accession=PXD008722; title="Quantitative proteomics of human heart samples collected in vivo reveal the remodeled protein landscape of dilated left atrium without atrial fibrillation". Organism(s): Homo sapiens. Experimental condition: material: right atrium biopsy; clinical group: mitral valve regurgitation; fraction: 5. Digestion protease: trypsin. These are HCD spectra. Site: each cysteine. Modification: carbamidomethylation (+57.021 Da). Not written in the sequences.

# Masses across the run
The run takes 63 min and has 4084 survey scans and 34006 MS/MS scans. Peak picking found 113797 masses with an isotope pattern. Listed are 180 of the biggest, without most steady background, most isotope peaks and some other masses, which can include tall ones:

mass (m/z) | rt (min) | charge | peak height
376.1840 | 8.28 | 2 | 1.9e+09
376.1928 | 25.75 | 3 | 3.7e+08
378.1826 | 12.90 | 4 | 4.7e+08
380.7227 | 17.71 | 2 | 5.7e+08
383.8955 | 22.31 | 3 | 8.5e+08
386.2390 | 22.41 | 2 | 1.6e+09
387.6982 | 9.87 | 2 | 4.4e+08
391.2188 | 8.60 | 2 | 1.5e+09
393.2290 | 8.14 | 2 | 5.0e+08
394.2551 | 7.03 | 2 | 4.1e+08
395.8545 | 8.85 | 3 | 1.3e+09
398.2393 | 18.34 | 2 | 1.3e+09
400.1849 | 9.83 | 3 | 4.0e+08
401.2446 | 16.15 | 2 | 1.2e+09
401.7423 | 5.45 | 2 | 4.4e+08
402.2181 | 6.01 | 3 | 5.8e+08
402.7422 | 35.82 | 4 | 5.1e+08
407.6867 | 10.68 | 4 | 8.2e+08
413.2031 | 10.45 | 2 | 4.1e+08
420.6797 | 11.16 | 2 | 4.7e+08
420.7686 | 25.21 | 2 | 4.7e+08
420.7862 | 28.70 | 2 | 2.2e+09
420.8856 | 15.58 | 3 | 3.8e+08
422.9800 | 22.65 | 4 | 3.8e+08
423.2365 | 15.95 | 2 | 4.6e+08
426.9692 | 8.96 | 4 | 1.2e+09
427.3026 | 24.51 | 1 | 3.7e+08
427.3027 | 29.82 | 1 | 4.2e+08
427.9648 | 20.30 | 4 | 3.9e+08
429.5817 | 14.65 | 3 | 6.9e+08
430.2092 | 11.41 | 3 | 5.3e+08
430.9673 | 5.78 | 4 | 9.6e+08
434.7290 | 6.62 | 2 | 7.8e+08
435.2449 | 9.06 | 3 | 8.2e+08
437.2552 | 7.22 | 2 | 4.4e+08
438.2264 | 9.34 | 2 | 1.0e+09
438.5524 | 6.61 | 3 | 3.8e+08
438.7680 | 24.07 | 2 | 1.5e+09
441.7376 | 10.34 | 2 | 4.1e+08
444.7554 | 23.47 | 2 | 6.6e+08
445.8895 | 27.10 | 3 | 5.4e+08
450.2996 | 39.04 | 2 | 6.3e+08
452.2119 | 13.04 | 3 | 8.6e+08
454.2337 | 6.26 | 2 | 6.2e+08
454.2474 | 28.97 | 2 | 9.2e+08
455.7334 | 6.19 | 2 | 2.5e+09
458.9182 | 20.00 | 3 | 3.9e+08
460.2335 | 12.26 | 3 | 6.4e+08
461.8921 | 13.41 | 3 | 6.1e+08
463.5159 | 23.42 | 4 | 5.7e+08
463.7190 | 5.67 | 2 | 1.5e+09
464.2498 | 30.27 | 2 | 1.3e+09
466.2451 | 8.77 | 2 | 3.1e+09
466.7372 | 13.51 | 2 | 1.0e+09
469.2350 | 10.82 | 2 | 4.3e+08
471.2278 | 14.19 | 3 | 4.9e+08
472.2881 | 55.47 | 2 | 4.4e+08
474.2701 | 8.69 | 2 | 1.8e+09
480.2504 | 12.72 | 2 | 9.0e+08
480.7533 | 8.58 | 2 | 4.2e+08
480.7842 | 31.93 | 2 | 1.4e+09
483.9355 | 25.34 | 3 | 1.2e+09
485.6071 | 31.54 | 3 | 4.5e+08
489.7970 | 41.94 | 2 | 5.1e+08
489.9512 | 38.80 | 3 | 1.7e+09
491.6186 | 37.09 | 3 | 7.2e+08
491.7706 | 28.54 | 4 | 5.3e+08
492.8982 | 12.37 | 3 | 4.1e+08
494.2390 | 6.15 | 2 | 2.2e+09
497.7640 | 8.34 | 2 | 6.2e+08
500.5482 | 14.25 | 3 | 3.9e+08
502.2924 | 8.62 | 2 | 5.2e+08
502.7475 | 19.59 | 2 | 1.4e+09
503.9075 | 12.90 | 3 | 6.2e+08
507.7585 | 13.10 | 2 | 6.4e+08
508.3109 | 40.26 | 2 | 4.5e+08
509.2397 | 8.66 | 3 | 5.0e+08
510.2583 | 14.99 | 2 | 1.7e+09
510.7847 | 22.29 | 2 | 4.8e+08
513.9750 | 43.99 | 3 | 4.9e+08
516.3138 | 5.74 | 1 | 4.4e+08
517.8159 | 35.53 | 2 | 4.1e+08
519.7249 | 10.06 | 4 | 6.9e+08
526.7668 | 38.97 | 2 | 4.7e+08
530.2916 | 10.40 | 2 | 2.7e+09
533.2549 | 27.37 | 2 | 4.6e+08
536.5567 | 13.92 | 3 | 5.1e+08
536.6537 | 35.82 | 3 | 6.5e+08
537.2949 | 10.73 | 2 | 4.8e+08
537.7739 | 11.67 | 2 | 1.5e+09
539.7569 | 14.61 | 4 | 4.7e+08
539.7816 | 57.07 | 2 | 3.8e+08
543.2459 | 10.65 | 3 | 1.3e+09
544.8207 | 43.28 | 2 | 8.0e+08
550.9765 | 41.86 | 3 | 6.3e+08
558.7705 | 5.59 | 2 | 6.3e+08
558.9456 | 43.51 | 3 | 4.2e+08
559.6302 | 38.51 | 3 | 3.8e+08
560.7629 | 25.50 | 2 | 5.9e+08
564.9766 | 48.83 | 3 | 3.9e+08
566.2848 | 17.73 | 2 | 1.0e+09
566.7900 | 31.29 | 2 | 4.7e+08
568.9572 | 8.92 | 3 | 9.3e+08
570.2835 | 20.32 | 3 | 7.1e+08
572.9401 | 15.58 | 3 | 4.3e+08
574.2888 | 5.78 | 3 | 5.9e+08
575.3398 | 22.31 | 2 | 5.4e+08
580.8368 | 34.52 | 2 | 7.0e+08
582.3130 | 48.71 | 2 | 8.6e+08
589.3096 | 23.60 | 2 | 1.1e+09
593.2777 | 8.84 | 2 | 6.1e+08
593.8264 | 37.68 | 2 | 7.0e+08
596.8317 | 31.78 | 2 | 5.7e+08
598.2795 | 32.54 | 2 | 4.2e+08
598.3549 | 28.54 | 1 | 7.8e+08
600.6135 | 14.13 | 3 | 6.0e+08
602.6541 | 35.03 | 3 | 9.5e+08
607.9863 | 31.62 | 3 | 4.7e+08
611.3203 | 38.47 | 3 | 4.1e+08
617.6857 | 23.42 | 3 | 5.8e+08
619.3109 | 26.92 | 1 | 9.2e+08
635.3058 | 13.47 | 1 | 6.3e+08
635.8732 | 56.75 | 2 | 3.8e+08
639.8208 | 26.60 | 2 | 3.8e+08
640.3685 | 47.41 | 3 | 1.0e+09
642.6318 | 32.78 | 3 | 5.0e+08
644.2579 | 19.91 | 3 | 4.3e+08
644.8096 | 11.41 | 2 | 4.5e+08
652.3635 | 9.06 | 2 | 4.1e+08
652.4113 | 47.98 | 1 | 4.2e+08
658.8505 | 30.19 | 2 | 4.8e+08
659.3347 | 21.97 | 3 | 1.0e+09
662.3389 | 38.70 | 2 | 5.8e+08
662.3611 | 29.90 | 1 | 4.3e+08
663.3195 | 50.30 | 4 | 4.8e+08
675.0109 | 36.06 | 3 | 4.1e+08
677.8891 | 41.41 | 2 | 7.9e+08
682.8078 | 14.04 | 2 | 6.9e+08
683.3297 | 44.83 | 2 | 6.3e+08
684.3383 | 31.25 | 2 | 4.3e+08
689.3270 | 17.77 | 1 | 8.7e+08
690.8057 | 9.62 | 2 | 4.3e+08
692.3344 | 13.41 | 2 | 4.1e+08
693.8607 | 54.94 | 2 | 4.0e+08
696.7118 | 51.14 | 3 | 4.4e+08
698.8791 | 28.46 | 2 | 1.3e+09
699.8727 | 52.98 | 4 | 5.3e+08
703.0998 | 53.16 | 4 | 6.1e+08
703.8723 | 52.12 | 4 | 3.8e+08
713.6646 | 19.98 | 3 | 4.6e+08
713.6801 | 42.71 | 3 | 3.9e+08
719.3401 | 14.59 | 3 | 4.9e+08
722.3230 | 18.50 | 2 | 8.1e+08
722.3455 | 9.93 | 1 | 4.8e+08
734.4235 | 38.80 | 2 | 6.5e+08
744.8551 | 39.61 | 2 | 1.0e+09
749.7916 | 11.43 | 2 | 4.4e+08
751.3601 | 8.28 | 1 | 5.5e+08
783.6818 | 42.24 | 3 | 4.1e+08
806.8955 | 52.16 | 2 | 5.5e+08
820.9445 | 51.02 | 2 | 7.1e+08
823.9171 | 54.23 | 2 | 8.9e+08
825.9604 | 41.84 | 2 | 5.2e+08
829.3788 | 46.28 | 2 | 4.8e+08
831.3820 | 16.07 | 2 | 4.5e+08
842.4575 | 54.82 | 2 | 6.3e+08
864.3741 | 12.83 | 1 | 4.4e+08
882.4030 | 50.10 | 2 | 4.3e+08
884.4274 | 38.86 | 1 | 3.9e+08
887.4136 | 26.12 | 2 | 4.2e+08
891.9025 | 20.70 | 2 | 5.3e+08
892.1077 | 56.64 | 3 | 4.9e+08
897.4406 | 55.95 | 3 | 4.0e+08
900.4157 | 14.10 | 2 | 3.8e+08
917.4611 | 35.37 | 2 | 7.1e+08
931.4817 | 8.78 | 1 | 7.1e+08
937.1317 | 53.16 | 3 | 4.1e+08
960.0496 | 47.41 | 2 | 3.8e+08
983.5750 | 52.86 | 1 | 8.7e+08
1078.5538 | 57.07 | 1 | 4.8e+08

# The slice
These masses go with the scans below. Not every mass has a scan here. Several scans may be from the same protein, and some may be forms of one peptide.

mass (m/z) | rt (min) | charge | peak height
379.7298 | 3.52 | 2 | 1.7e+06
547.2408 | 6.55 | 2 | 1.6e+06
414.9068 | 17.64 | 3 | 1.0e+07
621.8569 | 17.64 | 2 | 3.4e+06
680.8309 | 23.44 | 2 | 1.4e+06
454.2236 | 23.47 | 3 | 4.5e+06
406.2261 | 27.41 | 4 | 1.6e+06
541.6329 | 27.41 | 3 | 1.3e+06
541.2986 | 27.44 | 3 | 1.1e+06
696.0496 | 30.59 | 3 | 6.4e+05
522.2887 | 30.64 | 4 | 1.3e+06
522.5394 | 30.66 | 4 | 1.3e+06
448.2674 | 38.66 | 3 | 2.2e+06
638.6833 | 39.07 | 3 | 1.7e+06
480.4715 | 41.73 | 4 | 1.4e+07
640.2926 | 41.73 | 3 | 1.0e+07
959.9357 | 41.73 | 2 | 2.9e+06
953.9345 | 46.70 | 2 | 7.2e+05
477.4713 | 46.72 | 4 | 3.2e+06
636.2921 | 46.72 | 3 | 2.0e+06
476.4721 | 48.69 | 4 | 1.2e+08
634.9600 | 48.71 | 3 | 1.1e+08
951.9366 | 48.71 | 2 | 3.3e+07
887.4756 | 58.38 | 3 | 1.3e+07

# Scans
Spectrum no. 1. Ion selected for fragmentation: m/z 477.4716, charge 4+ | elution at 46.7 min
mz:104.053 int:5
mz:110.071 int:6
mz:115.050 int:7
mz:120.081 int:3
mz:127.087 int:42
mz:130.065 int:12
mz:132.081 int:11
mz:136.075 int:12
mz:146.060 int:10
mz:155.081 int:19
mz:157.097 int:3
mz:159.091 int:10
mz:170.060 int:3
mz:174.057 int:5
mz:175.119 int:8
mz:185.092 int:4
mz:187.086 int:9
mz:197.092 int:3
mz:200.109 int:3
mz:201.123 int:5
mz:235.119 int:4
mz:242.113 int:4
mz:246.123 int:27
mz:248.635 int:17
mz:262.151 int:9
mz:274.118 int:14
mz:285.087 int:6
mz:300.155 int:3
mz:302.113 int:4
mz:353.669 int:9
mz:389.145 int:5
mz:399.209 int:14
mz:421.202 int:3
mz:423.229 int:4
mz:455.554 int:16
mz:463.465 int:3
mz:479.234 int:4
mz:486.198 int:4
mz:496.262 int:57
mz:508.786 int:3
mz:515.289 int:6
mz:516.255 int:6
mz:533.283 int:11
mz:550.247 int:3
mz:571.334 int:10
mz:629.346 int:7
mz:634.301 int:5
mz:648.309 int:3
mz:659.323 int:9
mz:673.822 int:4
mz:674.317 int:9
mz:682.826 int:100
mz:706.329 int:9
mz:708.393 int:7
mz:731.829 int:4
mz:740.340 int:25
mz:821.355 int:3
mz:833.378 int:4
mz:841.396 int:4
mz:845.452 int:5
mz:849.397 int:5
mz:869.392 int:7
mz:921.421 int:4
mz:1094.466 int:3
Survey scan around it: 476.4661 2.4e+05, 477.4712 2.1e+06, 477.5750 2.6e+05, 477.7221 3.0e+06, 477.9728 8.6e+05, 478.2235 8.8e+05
Possible sequences:
1. GPSWDPFRDW(+3.99)YPHSR | 90%
Fragment ions: 175.119 [y1] | 262.151 [y2] | 399.209 [y3] | 200.109 [y3^2] | 496.262 [y4] | 248.635 [y4^2] | 659.323 [y5] | 849.397 [y6] | 634.301 [y9^2] | 682.826 [y10^2] | 455.554 [y10^3] | 740.340 [y11^2] | 833.378 [y12^2] | 155.081 [b2] | 242.113 [b3] | 479.234 [y4-NH3] | 673.822 [y10-H2O^2] | 674.317 [y10-NH3^2] | 731.829 [y11-NH3^2] | 127.087 [a2] | 157.097 [PS-CO internal] | 185.092 [PS internal] | 235.119 [PH internal] | 246.123 [SW-CO internal] | 274.118 [SW internal] | 302.113 [WD internal] | 389.145 [SWD internal] | 486.198 [PSWD internal] | 516.255 [DPFR internal] | 706.329 [PFRDW(+3.99) internal] | 869.392 [PFRDW(+3.99)Y internal] | 110.071 [immonium H] | 120.081 [immonium F] | 136.075 [immonium Y] | 159.091 [immonium W]

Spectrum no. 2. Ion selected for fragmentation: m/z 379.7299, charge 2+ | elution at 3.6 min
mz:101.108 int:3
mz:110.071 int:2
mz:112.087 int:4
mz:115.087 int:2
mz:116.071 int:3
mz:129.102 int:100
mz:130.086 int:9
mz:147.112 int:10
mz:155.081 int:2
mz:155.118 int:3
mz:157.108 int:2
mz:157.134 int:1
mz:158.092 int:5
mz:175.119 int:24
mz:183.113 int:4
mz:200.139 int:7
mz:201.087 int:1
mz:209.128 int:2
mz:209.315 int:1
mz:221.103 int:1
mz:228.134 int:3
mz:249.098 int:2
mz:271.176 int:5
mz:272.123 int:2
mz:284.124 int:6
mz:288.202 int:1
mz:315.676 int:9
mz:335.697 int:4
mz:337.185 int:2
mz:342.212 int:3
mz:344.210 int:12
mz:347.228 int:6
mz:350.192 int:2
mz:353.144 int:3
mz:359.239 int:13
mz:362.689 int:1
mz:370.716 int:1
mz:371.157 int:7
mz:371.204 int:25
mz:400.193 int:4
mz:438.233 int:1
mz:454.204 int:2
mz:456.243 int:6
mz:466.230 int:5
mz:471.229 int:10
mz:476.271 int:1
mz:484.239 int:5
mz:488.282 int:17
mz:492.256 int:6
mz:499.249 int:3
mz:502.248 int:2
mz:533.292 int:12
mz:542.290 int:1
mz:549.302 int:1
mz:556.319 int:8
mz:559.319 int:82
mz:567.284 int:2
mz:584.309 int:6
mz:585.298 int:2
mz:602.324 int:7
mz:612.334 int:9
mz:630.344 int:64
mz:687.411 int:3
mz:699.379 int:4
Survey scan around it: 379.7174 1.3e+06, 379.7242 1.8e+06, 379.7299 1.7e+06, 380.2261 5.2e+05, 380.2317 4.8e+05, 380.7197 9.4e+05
Possible sequences:
1. AKAEAIR | 95%
Fragment ions: 175.119 [y1] | 288.202 [y2] | 359.239 [y3] | 488.282 [y4] | 559.319 [y5] | 687.411 [y6] | 344.210 [y6^2] | 200.139 [b2] | 271.176 [b3] | 157.108 [y1-H2O] | 158.092 [y1-NH3] | 342.212 [y3-NH3] | 542.290 [y5-NH3] | 335.697 [y6-NH3^2] | 183.113 [b2-NH3] | 272.123 [AEA internal] | 101.108 [immonium K] | 112.087 [immonium R-NH3]
Another precursor seems to contribute: KPGESLK, charge 2, m/z 379.72; its peaks: 147.112 [y1] | 347.228 [y3] | 476.271 [y4] | 499.249 [b5] | 533.292 [y5] | 612.334 [b6] | 630.344 [y6]

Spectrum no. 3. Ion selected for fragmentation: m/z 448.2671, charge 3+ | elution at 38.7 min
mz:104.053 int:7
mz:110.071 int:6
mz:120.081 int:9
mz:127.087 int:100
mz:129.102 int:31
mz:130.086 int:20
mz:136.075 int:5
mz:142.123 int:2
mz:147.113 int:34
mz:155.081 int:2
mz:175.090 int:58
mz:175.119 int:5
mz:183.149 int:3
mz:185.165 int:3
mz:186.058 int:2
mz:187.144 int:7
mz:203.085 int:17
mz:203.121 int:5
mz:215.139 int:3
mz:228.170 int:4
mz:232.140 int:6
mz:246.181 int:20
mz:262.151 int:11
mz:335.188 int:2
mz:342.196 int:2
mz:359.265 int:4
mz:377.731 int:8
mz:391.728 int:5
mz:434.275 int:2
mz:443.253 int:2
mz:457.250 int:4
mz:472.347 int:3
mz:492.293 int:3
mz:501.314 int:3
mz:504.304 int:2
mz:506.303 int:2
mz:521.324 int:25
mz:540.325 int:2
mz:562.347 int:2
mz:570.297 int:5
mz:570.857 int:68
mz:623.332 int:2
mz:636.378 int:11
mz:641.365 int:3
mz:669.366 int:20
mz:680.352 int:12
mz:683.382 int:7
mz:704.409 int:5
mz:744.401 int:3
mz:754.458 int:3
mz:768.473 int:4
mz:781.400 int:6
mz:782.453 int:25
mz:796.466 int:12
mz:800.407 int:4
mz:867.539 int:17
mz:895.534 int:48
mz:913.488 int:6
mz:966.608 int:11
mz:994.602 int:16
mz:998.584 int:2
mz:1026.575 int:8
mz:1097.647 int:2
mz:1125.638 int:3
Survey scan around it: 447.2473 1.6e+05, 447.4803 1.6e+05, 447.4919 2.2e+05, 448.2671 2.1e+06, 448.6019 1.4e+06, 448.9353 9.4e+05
Possible sequences:
1. AMVGRLNELLVK | 99%
Fragment ions: 147.113 [y1] | 246.181 [y2] | 359.265 [y3] | 472.347 [y4] | 521.324 [y9^2] | 570.857 [y10^2] | 636.378 [y11^2] | 203.085 [b2] | 129.102 [y1-H2O] | 130.086 [y1-NH3] | 228.170 [y2-H2O] | 966.608 [y8-H2O] | 562.347 [y10-NH3^2] | 175.090 [a2] | 104.053 [immonium M]

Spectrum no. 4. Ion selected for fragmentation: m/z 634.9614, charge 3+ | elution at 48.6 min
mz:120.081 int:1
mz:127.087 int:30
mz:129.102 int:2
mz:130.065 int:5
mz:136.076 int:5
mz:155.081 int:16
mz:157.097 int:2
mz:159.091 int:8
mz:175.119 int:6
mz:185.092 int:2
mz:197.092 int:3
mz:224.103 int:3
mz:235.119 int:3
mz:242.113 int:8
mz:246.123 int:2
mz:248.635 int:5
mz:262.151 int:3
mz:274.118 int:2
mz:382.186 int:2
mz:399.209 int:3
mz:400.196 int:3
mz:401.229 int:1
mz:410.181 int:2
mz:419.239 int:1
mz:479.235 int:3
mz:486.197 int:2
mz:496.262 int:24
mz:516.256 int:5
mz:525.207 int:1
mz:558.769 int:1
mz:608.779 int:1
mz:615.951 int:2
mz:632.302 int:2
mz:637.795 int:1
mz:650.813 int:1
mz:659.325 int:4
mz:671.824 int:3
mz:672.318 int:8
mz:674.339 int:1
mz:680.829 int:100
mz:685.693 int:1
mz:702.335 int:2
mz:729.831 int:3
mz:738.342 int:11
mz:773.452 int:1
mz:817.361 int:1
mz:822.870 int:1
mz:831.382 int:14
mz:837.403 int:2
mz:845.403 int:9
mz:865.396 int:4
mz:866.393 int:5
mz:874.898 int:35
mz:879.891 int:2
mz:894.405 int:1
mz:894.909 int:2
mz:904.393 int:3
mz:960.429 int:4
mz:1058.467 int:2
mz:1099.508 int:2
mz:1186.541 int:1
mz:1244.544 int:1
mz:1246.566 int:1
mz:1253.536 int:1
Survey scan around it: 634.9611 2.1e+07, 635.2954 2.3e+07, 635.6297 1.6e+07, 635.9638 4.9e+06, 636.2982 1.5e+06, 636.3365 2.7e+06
Compared with scan 1, this peptide measures about 3.99 Da lighter. Shared peaks include scan 1's b2, b3, y1, y2, y3, y4, y4^2 and y5. Moved by the same mass, divided by the ion's charge: scan 1's y6 to 845.403, y9^2 to 632.302, y10^2 to 680.829, y11^2 to 738.342, y12^2 to 831.382.
Possible sequences:
1. GPSWDPFRDWYPHSR | 99%
Fragment ions: 175.119 [y1] | 262.151 [y2] | 399.209 [y3] | 496.262 [y4] | 248.635 [y4^2] | 659.325 [y5] | 845.403 [y6] | 960.429 [y7] | 558.769 [y8^2] | 632.302 [y9^2] | 680.829 [y10^2] | 738.342 [y11^2] | 831.382 [y12^2] | 874.898 [y13^2] | 615.951 [y14^3] | 155.081 [b2] | 242.113 [b3] | 1058.467 [b9] | 1244.544 [b10] | 382.186 [y3-NH3] | 479.235 [y4-NH3] | 1099.508 [y8-NH3] | 1246.566 [y9-NH3] | 671.824 [y10-H2O^2] | 672.318 [y10-NH3^2] | 729.831 [y11-NH3^2] | 822.870 [y12-NH3^2] | 866.393 [y13-NH3^2] | 224.103 [b3-H2O] | 410.181 [b4-H2O] | 525.207 [b5-H2O] | 127.087 [a2] | 157.097 [PS-CO internal] | 185.092 [PS internal] | 235.119 [PH internal] | 246.123 [SW-CO internal] | 274.118 [SW internal] | 401.229 [PFR internal] | 486.197 [PSWD internal] | 516.256 [DPFR internal] | 702.335 [PFRDW internal] | 865.396 [PFRDWY internal] | 120.081 [immonium F] | 136.076 [immonium Y] | 159.091 [immonium W]

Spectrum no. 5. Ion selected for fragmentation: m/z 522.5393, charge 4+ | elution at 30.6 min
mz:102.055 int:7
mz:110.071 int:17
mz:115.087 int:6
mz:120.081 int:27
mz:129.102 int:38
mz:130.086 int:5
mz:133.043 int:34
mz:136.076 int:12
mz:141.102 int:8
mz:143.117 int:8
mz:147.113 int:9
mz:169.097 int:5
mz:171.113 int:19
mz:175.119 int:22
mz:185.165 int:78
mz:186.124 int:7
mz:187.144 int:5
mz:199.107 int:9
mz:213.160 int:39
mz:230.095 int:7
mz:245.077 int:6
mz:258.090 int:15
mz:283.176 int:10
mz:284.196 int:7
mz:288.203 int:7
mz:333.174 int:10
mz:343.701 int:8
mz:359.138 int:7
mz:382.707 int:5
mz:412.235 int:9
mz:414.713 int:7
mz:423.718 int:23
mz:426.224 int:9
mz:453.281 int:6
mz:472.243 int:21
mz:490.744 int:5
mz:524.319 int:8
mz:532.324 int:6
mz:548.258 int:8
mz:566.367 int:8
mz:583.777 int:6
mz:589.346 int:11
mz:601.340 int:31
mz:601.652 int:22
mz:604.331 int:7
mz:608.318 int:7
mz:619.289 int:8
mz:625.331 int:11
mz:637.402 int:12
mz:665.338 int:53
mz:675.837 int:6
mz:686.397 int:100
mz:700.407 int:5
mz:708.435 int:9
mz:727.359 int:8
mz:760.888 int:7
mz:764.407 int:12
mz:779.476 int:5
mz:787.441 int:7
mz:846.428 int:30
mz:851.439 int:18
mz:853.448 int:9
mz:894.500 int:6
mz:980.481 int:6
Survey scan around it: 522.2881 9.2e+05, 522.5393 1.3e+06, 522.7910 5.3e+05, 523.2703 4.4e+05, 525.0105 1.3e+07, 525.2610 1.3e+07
Possible sequences:
1. IVAPGKGILAADESVGSM(+15.99)AKR with an M+1 precursor | 99%
Fragment ions: 175.119 [y1] | 608.318 [y5] | 665.338 [y6] | 333.174 [y6^2] | 764.407 [y7] | 382.707 [y7^2] | 851.439 [y8] | 426.224 [y8^2] | 980.481 [y9] | 490.744 [y9^2] | 548.258 [y10^2] | 583.777 [y11^2] | 619.289 [y12^2] | 675.837 [y13^2] | 760.888 [y15^2] | 853.448 [y17^2] | 601.652 [y18^3] | 625.331 [y19^3] | 213.160 [b2] | 284.196 [b3] | 566.367 [b6] | 601.340 [y6-CH4SO] | 700.407 [y7-CH4SO] | 787.441 [y8-CH4SO] | 185.165 [a2] | 283.176 [PGK internal] | 453.281 [PGKGI internal] | 102.055 [immonium E]

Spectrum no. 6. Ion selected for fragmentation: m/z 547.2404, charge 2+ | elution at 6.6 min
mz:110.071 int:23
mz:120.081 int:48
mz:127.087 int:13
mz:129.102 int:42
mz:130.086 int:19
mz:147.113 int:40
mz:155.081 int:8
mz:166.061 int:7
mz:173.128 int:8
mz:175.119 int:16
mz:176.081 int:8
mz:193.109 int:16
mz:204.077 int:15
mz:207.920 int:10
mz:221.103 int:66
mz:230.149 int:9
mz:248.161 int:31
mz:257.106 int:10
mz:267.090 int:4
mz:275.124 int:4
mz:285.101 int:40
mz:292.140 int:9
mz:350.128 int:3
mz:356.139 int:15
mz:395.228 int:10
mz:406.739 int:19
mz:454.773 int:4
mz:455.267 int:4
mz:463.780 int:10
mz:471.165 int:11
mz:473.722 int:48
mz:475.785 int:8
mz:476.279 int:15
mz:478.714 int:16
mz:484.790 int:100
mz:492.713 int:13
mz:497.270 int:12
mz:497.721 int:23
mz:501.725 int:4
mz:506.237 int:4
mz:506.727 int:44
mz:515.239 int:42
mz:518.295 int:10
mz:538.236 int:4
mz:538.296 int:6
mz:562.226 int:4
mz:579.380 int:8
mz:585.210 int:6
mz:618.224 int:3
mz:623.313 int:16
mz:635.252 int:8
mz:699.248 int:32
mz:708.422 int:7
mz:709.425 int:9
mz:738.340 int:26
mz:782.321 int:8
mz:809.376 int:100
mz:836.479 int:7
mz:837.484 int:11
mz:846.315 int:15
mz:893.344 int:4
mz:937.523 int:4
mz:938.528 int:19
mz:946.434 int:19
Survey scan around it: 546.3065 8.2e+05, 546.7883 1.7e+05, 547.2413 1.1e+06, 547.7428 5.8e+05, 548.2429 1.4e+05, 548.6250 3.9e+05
Possible sequences:
1. M(+15.99)HADNNFTK | 99%
Fragment ions: 147.113 [y1] | 248.161 [y2] | 395.228 [y3] | 623.313 [y5] | 738.340 [y6] | 809.376 [y7] | 946.434 [y8] | 473.722 [y8^2] | 285.101 [b2] | 356.139 [b3] | 471.165 [b4] | 585.210 [b5] | 699.248 [b6] | 350.128 [b6^2] | 846.315 [b7] | 129.102 [y1-H2O] | 130.086 [y1-NH3] | 230.149 [y2-H2O] | 221.103 [b2-CH4SO] | 267.090 [b2-H2O] | 292.140 [b3-CH4SO] | 635.252 [b6-CH4SO] | 782.321 [b7-CH4SO] | 257.106 [a2] | 515.239 [parent-CH4SO^2] | 538.236 [parent-H2O^2] | 110.071 [immonium H] | 120.081 [immonium F]

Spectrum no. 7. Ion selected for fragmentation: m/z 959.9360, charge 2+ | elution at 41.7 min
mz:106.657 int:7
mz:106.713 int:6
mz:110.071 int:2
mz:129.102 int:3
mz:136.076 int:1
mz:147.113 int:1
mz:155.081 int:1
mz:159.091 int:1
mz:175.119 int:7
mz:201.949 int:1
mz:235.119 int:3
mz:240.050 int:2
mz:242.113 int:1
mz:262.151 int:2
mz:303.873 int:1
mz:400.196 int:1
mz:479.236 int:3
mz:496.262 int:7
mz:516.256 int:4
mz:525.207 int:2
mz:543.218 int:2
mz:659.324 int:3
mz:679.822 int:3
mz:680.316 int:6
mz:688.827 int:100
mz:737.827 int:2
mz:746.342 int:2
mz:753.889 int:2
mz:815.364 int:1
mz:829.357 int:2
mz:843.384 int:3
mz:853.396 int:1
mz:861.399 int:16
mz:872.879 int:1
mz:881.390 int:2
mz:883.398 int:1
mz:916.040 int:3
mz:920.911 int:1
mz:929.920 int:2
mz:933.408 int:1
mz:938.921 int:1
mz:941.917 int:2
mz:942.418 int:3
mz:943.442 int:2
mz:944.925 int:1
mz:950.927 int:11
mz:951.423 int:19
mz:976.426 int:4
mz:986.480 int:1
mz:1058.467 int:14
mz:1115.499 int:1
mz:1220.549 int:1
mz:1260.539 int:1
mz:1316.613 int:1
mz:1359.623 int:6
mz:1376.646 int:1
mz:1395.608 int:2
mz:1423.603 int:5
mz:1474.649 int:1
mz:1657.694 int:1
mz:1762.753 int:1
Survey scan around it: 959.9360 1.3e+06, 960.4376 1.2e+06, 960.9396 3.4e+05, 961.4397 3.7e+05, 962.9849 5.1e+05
Against scan 4, this peptide measures about 16.00 Da heavier. The peaks in common include that scan's b2, b3, b9, y1, y2, y4 and y5. Moved by the same mass, divided by the ion's charge: scan 4's b10 to 1260.539, y6 to 861.399, y7 to 976.426, y10^2 to 688.827, y11^2 to 746.342.
Possible sequences:
1. GPSWDPFRDW(+15.99)YPHSR | 90%
Fragment ions: 175.119 [y1] | 262.151 [y2] | 496.262 [y4] | 659.324 [y5] | 861.399 [y6] | 976.426 [y7] | 1376.646 [y10] | 688.827 [y10^2] | 746.342 [y11^2] | 155.081 [b2] | 242.113 [b3] | 543.218 [b5] | 943.442 [b8] | 1058.467 [b9] | 1260.539 [b10] | 1423.603 [b11] | 829.357 [b13^2] | 872.879 [b14^2] | 479.236 [y4-NH3] | 843.384 [y6-H2O] | 1115.499 [y8-NH3] | 1359.623 [y10-NH3] | 679.822 [y10-H2O^2] | 680.316 [y10-NH3^2] | 1474.649 [y11-NH3] | 737.827 [y11-NH3^2] | 525.207 [b5-H2O] | 1395.608 [a11] | 950.927 [parent-H2O^2] | 951.423 [parent-NH3^2] | 235.119 [PH internal] | 516.256 [DPFR internal] | 881.390 [PFRDW(+15.99)Y internal] | 110.071 [immonium H] | 136.076 [immonium Y] | 159.091 [immonium W]

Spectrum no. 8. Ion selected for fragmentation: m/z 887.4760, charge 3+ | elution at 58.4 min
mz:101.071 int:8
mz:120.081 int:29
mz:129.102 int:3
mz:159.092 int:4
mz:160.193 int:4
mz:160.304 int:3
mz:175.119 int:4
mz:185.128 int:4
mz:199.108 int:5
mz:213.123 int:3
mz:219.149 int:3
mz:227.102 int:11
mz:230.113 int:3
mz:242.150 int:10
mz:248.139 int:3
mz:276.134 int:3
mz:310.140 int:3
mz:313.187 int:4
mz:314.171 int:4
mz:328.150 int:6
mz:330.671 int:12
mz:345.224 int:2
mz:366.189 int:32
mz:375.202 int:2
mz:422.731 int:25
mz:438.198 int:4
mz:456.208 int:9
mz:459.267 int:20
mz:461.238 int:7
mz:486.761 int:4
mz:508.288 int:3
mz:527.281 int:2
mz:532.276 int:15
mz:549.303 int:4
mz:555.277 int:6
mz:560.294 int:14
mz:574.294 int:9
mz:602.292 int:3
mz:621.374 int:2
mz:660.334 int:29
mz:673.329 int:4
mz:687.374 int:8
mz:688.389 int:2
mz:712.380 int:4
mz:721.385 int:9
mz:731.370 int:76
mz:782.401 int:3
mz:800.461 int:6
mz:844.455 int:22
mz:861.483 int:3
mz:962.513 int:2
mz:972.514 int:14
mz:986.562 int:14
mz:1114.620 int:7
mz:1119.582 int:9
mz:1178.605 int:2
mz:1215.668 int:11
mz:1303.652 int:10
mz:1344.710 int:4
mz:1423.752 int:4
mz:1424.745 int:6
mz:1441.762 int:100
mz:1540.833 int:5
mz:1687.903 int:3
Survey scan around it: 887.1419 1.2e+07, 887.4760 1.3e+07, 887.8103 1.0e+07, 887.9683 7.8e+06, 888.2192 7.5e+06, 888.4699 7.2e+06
Possible sequences: not identified

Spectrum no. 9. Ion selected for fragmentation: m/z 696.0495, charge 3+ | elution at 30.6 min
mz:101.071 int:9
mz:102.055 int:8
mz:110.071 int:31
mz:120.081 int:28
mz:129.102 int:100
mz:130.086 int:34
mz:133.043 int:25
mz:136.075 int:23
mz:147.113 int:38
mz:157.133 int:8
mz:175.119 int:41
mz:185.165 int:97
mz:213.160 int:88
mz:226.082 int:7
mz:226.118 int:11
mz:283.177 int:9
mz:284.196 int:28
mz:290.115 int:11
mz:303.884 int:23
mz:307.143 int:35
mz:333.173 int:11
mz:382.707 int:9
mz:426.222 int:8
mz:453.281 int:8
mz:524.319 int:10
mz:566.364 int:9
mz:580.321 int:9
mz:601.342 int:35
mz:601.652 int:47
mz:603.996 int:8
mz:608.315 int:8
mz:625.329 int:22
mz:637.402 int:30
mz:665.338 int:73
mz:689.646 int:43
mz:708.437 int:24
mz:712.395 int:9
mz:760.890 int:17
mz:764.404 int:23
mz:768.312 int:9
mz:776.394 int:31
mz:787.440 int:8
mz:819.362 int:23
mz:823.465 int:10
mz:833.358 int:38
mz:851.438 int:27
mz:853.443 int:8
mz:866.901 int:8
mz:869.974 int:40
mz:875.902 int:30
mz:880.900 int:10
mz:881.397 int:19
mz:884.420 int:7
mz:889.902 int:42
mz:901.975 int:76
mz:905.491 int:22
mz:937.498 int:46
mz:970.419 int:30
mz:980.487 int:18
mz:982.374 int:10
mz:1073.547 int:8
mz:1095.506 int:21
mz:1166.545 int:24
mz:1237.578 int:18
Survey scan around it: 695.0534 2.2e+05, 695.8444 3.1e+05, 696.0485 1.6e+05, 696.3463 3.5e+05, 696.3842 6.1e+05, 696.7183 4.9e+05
Possible sequences:
1. IVAPGKGILAADESVGSM(+15.99)AKR | 99%
Fragment ions: 175.119 [y1] | 608.315 [y5] | 665.338 [y6] | 333.173 [y6^2] | 764.404 [y7] | 382.707 [y7^2] | 851.438 [y8] | 426.222 [y8^2] | 980.487 [y9] | 1095.506 [y10] | 1166.545 [y11] | 1237.578 [y12] | 760.890 [y15^2] | 853.443 [y17^2] | 901.975 [y18^2] | 601.652 [y18^3] | 937.498 [y19^2] | 625.329 [y19^3] | 213.160 [b2] | 284.196 [b3] | 566.364 [b6] | 601.342 [y6-CH4SO] | 787.440 [y8-CH4SO] | 869.974 [y18-CH4SO^2] | 905.491 [y19-CH4SO^2] | 185.165 [a2] | 226.118 [APG internal] | 283.177 [PGK internal] | 453.281 [PGKGI internal] | 102.055 [immonium E]

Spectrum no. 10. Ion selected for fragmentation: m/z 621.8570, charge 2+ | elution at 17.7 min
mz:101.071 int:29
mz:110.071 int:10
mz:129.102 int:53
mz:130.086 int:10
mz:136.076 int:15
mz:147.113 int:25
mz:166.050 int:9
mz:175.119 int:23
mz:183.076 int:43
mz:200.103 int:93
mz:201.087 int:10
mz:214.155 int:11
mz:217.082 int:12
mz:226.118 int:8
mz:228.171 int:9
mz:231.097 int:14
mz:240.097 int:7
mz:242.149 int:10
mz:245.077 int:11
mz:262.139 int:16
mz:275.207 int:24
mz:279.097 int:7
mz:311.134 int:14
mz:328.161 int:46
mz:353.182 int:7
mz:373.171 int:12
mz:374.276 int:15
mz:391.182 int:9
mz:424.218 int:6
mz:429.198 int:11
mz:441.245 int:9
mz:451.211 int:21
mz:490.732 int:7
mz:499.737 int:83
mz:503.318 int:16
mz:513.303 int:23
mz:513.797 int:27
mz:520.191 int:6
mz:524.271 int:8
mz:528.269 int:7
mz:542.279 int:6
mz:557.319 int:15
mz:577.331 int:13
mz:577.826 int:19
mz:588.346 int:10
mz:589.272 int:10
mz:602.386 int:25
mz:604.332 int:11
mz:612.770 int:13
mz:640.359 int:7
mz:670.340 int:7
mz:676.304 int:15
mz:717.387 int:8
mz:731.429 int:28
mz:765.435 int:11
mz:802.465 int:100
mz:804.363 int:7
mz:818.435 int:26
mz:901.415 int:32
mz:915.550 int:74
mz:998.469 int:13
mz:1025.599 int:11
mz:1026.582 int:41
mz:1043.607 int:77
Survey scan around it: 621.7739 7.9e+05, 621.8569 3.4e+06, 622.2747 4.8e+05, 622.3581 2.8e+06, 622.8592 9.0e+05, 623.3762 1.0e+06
Possible sequences:
1. AQQLAEVEVKK | 99%
Fragment ions: 147.113 [y1] | 275.207 [y2] | 374.276 [y3] | 503.318 [y4] | 602.386 [y5] | 731.429 [y6] | 802.465 [y7] | 915.550 [y8] | 1043.607 [y9] | 200.103 [b2] | 328.161 [b3] | 441.245 [b4] | 129.102 [y1-H2O] | 130.086 [y1-NH3] | 1025.599 [y9-H2O] | 1026.582 [y9-NH3] | 513.303 [y9-H2O^2] | 513.797 [y9-NH3^2] | 577.331 [y10-H2O^2] | 577.826 [y10-NH3^2] | 183.076 [b2-NH3] | 311.134 [b3-NH3] | 424.218 [b4-NH3] | 201.087 [AE internal] | 214.155 [QL-CO internal] | 228.171 [VK internal] | 242.149 [QL internal] | 429.198 [AEVE internal] | 101.071 [immonium Q]

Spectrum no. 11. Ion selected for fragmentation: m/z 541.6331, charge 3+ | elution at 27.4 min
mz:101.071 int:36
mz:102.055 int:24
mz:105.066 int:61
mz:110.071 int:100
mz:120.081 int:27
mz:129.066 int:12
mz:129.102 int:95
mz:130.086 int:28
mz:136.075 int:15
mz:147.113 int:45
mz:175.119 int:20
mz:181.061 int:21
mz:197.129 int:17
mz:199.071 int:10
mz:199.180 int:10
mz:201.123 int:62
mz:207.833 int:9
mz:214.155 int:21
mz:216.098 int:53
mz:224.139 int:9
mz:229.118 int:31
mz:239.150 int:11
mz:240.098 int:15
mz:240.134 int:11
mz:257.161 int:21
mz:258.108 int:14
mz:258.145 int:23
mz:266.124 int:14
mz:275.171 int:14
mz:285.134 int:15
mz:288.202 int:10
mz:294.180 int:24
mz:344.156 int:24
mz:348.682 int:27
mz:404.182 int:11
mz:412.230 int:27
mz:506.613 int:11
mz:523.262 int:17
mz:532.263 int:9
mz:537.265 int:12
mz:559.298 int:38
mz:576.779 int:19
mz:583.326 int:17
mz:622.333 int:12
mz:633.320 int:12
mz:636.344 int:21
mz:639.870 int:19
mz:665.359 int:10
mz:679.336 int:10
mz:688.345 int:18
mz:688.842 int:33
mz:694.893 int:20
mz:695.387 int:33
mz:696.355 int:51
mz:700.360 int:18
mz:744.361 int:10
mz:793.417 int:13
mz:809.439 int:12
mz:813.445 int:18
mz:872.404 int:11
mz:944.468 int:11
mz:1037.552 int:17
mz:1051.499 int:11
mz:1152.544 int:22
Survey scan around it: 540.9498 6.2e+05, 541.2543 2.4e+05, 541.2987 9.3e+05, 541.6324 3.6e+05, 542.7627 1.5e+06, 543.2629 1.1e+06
Possible sequences:
1. SQQLKDLIHFHQK with an M+1 precursor | 99%
Fragment ions: 147.113 [y1] | 275.171 [y2] | 412.230 [y3] | 559.298 [y4] | 696.355 [y5] | 348.682 [y5^2] | 809.439 [y6] | 1037.552 [y8] | 583.326 [y9^2] | 639.870 [y10^2] | 216.098 [b2] | 344.156 [b3] | 700.360 [b6] | 813.445 [b7] | 129.102 [y1-H2O] | 130.086 [y1-NH3] | 257.161 [y2-H2O] | 258.145 [y2-NH3] | 679.336 [y5-NH3] | 694.893 [y11-H2O^2] | 695.387 [y11-NH3^2] | 199.071 [b2-NH3] | 665.359 [b11-H2O^2] | 201.123 [DL-CO internal] | 229.118 [DL internal] | 266.124 [HQ internal] | 285.134 [HF internal] | 101.071 [immonium Q] | 110.071 [immonium H] | 120.081 [immonium F]

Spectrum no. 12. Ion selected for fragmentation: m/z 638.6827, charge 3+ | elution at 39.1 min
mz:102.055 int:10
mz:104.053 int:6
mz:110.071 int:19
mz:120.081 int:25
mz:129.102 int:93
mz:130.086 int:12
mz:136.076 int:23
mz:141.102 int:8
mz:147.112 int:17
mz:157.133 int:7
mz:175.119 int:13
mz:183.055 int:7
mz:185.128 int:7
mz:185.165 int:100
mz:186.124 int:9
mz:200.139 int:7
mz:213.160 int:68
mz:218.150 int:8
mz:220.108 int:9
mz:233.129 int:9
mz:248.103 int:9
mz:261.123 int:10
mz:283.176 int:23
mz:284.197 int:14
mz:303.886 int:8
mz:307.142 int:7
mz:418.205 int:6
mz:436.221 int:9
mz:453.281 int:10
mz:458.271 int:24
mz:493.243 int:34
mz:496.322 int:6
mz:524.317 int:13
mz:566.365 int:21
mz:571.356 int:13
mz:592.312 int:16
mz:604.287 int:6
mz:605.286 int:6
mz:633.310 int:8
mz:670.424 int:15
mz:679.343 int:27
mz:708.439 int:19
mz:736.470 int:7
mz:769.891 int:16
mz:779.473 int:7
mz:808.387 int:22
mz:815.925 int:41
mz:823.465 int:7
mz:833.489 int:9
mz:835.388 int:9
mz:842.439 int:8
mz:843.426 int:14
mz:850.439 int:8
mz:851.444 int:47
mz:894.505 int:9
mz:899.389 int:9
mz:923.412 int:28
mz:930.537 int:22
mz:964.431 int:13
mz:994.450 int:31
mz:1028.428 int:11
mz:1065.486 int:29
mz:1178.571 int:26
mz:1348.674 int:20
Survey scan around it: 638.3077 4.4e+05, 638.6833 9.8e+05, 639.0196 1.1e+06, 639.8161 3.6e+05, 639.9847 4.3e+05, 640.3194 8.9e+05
Compared with scan 9, the neutral mass is about 172.10 Da lighter. Shared peaks include scan 9's b2, b3 and b6. Shifted by that mass: scan 9's y5 to 436.221 (y4 here), y6 to 493.243 (y5 here), y7 to 592.312 (y6 here), y8 to 679.343 (y7 here), y9 to 808.387 (y8 here).
Possible sequences:
1. IVAPGKGILAADESVGSMAK | 99%
Fragment ions: 147.112 [y1] | 218.150 [y2] | 436.221 [y4] | 493.243 [y5] | 592.312 [y6] | 679.343 [y7] | 808.387 [y8] | 923.412 [y9] | 994.450 [y10] | 1065.486 [y11] | 1178.571 [y12] | 1348.674 [y14] | 815.925 [y17^2] | 851.444 [y18^2] | 213.160 [b2] | 284.197 [b3] | 566.365 [b6] | 736.470 [b8] | 496.322 [b11^2] | 129.102 [y1-H2O] | 130.086 [y1-NH3] | 200.139 [y2-H2O] | 842.439 [y18-H2O^2] | 185.165 [a2] | 157.133 [LA-CO internal] | 185.128 [LA internal] | 186.124 [GK internal] | 283.176 [PGK internal] | 453.281 [PGKGI internal] | 102.055 [immonium E] | 104.053 [immonium M]

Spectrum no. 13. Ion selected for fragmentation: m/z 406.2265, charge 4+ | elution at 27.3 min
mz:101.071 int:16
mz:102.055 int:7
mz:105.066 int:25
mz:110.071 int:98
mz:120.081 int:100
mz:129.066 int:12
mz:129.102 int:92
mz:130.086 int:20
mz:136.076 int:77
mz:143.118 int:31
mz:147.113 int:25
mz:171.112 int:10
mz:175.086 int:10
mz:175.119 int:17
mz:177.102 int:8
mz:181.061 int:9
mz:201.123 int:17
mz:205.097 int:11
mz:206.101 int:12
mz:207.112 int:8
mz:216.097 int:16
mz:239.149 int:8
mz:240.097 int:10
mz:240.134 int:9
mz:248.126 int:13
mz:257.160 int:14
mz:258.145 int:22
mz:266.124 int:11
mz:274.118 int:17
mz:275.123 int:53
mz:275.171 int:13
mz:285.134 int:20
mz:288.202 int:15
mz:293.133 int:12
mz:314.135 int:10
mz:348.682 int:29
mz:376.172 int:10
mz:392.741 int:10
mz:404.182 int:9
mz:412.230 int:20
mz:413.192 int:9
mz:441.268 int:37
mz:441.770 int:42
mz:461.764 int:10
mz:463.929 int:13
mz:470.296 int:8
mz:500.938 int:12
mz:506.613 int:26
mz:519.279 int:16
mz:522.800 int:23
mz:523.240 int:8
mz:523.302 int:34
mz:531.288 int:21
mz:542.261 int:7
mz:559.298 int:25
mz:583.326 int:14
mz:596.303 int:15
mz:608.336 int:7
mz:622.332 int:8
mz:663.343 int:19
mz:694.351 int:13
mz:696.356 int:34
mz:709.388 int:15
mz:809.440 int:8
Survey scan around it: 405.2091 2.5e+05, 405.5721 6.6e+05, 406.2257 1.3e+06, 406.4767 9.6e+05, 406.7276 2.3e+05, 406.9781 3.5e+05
Possible sequences:
1. SQQLKDLIHFHQK | 99%
Fragment ions: 147.113 [y1] | 275.171 [y2] | 412.230 [y3] | 559.298 [y4] | 696.356 [y5] | 348.682 [y5^2] | 809.440 [y6] | 461.764 [y7^2] | 519.279 [y8^2] | 583.326 [y9^2] | 216.097 [b2] | 129.102 [y1-H2O] | 130.086 [y1-NH3] | 257.160 [y2-H2O] | 258.145 [y2-NH3] | 413.192 [FHQ internal] | 470.296 [LKDL internal] | 101.071 [immonium Q] | 110.071 [immonium H] | 120.081 [immonium F]

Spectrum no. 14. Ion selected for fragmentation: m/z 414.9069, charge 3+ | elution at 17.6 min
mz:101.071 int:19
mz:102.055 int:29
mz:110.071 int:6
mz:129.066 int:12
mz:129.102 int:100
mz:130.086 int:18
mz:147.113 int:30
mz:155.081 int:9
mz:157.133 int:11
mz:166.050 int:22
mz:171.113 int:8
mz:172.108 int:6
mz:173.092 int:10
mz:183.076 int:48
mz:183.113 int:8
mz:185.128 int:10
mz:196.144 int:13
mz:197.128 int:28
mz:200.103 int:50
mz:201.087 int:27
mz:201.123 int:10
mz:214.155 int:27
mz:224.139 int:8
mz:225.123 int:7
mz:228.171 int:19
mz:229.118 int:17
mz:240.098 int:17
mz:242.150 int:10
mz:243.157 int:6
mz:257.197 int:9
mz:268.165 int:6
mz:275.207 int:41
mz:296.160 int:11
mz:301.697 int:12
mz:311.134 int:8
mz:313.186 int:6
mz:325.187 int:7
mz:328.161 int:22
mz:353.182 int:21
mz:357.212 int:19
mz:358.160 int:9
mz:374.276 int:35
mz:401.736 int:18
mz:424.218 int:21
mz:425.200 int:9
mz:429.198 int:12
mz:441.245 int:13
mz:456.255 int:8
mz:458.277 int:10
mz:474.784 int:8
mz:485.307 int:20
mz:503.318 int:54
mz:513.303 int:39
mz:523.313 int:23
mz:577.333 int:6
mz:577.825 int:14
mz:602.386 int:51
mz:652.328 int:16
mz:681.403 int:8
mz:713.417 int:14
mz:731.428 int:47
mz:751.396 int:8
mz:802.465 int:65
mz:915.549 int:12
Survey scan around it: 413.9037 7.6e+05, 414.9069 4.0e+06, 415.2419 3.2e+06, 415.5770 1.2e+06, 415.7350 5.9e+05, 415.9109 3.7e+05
Same neutral mass as scan 10, at another charge and at about the same time. Recurring here: scan 10's y1, y2, y3, y4, y5, y6, y7 and y8.
Possible sequences:
1. AQQLAEVEVKK | 99%
Fragment ions: 147.113 [y1] | 275.207 [y2] | 374.276 [y3] | 503.318 [y4] | 602.386 [y5] | 301.697 [y5^2] | 731.428 [y6] | 802.465 [y7] | 401.736 [y7^2] | 915.549 [y8] | 458.277 [y8^2] | 200.103 [b2] | 328.161 [b3] | 441.245 [b4] | 129.102 [y1-H2O] | 130.086 [y1-NH3] | 257.197 [y2-H2O] | 485.307 [y4-H2O] | 243.157 [y4-H2O^2] | 713.417 [y6-H2O] | 357.212 [y6-H2O^2] | 513.303 [y9-H2O^2] | 577.333 [y10-H2O^2] | 577.825 [y10-NH3^2] | 183.076 [b2-NH3] | 311.134 [b3-NH3] | 424.218 [b4-NH3] | 172.108 [a2] | 157.133 [LA-CO internal] | 173.092 [AE-CO internal] | 185.128 [LA internal] | 201.087 [AE internal] | 201.123 [EV-CO internal] | 214.155 [QL-CO internal] | 228.171 [VK internal] | 229.118 [EV internal] | 242.150 [QL internal] | 313.186 [QLA internal] | 358.160 [EVE internal] | 429.198 [AEVE internal] | 101.071 [immonium Q] | 102.055 [immonium E]

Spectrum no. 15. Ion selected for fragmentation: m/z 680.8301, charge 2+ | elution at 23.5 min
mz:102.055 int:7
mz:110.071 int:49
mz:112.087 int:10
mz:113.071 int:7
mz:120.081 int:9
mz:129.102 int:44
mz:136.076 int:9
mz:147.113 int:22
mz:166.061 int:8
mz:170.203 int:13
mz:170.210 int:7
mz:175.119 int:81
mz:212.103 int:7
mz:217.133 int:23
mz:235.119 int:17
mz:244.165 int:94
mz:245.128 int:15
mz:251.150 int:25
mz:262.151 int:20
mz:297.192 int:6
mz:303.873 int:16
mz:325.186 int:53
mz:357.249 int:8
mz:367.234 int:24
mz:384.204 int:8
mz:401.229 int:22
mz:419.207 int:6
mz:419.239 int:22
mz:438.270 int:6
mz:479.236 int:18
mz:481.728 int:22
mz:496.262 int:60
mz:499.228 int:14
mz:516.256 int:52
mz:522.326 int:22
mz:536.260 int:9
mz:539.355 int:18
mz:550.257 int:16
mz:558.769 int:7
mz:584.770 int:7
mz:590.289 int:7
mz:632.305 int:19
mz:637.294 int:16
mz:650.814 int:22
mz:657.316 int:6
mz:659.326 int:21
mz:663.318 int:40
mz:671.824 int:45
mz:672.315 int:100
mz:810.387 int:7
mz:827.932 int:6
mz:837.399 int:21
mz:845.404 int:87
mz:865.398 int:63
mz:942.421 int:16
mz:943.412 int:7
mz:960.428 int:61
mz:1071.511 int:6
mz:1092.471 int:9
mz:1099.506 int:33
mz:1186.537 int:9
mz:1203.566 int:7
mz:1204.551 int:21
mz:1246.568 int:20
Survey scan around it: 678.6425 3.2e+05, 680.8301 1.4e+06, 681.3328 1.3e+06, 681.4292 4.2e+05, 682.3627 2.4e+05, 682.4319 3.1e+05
Compared with scan 4, this peptide measures about 542.22 Da lighter. Shared peaks include that scan's y1, y2, y4, y5, y6, y7, y8^2 and y9^2. Shifted by that mass: that scan's b9 to 516.256 (b4 here).
Possible sequences:
1. PFRDWYPHSR | 99%
Fragment ions: 175.119 [y1] | 262.151 [y2] | 496.262 [y4] | 659.326 [y5] | 845.404 [y6] | 960.428 [y7] | 558.769 [y8^2] | 632.305 [y9^2] | 245.128 [b2] | 401.229 [b3] | 516.256 [b4] | 865.398 [b6] | 481.728 [b7^2] | 1099.506 [b8] | 550.257 [b8^2] | 1186.537 [b9] | 479.236 [y4-NH3] | 942.421 [y7-H2O] | 943.412 [y7-NH3] | 1246.568 [y9-NH3] | 384.204 [b3-NH3] | 499.228 [b4-NH3] | 584.770 [b9-H2O^2] | 217.133 [a2] | 837.399 [a6] | 1071.511 [a8] | 671.824 [parent-H2O^2] | 672.315 [parent-NH3^2] | 235.119 [PH internal] | 110.071 [immonium H] | 112.087 [immonium R-NH3] | 120.081 [immonium F] | 136.076 [immonium Y]

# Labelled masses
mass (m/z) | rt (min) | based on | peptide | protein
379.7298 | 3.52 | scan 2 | AKAEAIR | STOML2
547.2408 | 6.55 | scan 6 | M(+15.99)HADNNFTK | CCDC141
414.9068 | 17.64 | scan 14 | AQQLAEVEVKK | MVP
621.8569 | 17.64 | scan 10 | AQQLAEVEVKK | MVP
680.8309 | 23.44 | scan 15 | PFRDWYPHSR | HSPB1
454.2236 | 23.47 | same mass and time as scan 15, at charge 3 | PFRDWYPHSR | HSPB1
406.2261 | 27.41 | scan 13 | SQQLKDLIHFHQK | CCDC141
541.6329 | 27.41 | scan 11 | SQQLKDLIHFHQK with an M+1 precursor | CCDC141
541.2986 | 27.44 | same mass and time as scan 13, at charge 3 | SQQLKDLIHFHQK | CCDC141
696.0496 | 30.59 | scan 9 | IVAPGKGILAADESVGSM(+15.99)AKR | ALDOC
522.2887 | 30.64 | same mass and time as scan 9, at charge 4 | IVAPGKGILAADESVGSM(+15.99)AKR | ALDOC
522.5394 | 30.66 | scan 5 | IVAPGKGILAADESVGSM(+15.99)AKR with an M+1 precursor | ALDOC
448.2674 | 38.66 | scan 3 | AMVGRLNELLVK | TRAP1
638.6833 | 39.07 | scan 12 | IVAPGKGILAADESVGSMAK | ALDOC
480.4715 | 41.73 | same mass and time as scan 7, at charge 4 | GPSWDPFRDW(+15.99)YPHSR | HSPB1
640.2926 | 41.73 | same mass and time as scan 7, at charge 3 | GPSWDPFRDW(+15.99)YPHSR | HSPB1
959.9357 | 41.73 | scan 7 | GPSWDPFRDW(+15.99)YPHSR | HSPB1
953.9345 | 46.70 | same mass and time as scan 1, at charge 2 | GPSWDPFRDW(+3.99)YPHSR | HSPB1
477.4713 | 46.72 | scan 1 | GPSWDPFRDW(+3.99)YPHSR | HSPB1
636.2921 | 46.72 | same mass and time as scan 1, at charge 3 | GPSWDPFRDW(+3.99)YPHSR | HSPB1
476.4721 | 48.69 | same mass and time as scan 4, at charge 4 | GPSWDPFRDWYPHSR | HSPB1
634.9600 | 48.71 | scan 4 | GPSWDPFRDWYPHSR | HSPB1
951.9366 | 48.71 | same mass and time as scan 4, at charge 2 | GPSWDPFRDWYPHSR | HSPB1
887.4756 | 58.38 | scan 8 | not assigned | -

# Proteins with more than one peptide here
- Scans 1, 4, 7 and 15: 2 peptides of Heat shock protein beta-1 (HSPB1, P04792). These scans cover residues 13-27 of its 205 residues.
- Scans 5, 9 and 12: 2 peptides of Fructose-bisphosphate aldolase C (ALDOC, P09972). These scans cover residues 23-43 of its 364 residues.
- Scans 6, 11 and 13: 2 peptides of Coiled-coil domain-containing protein 141 (CCDC141, Q6ZP82). These scans cover residues 762-774 and 1349-1357 of its 1530 residues.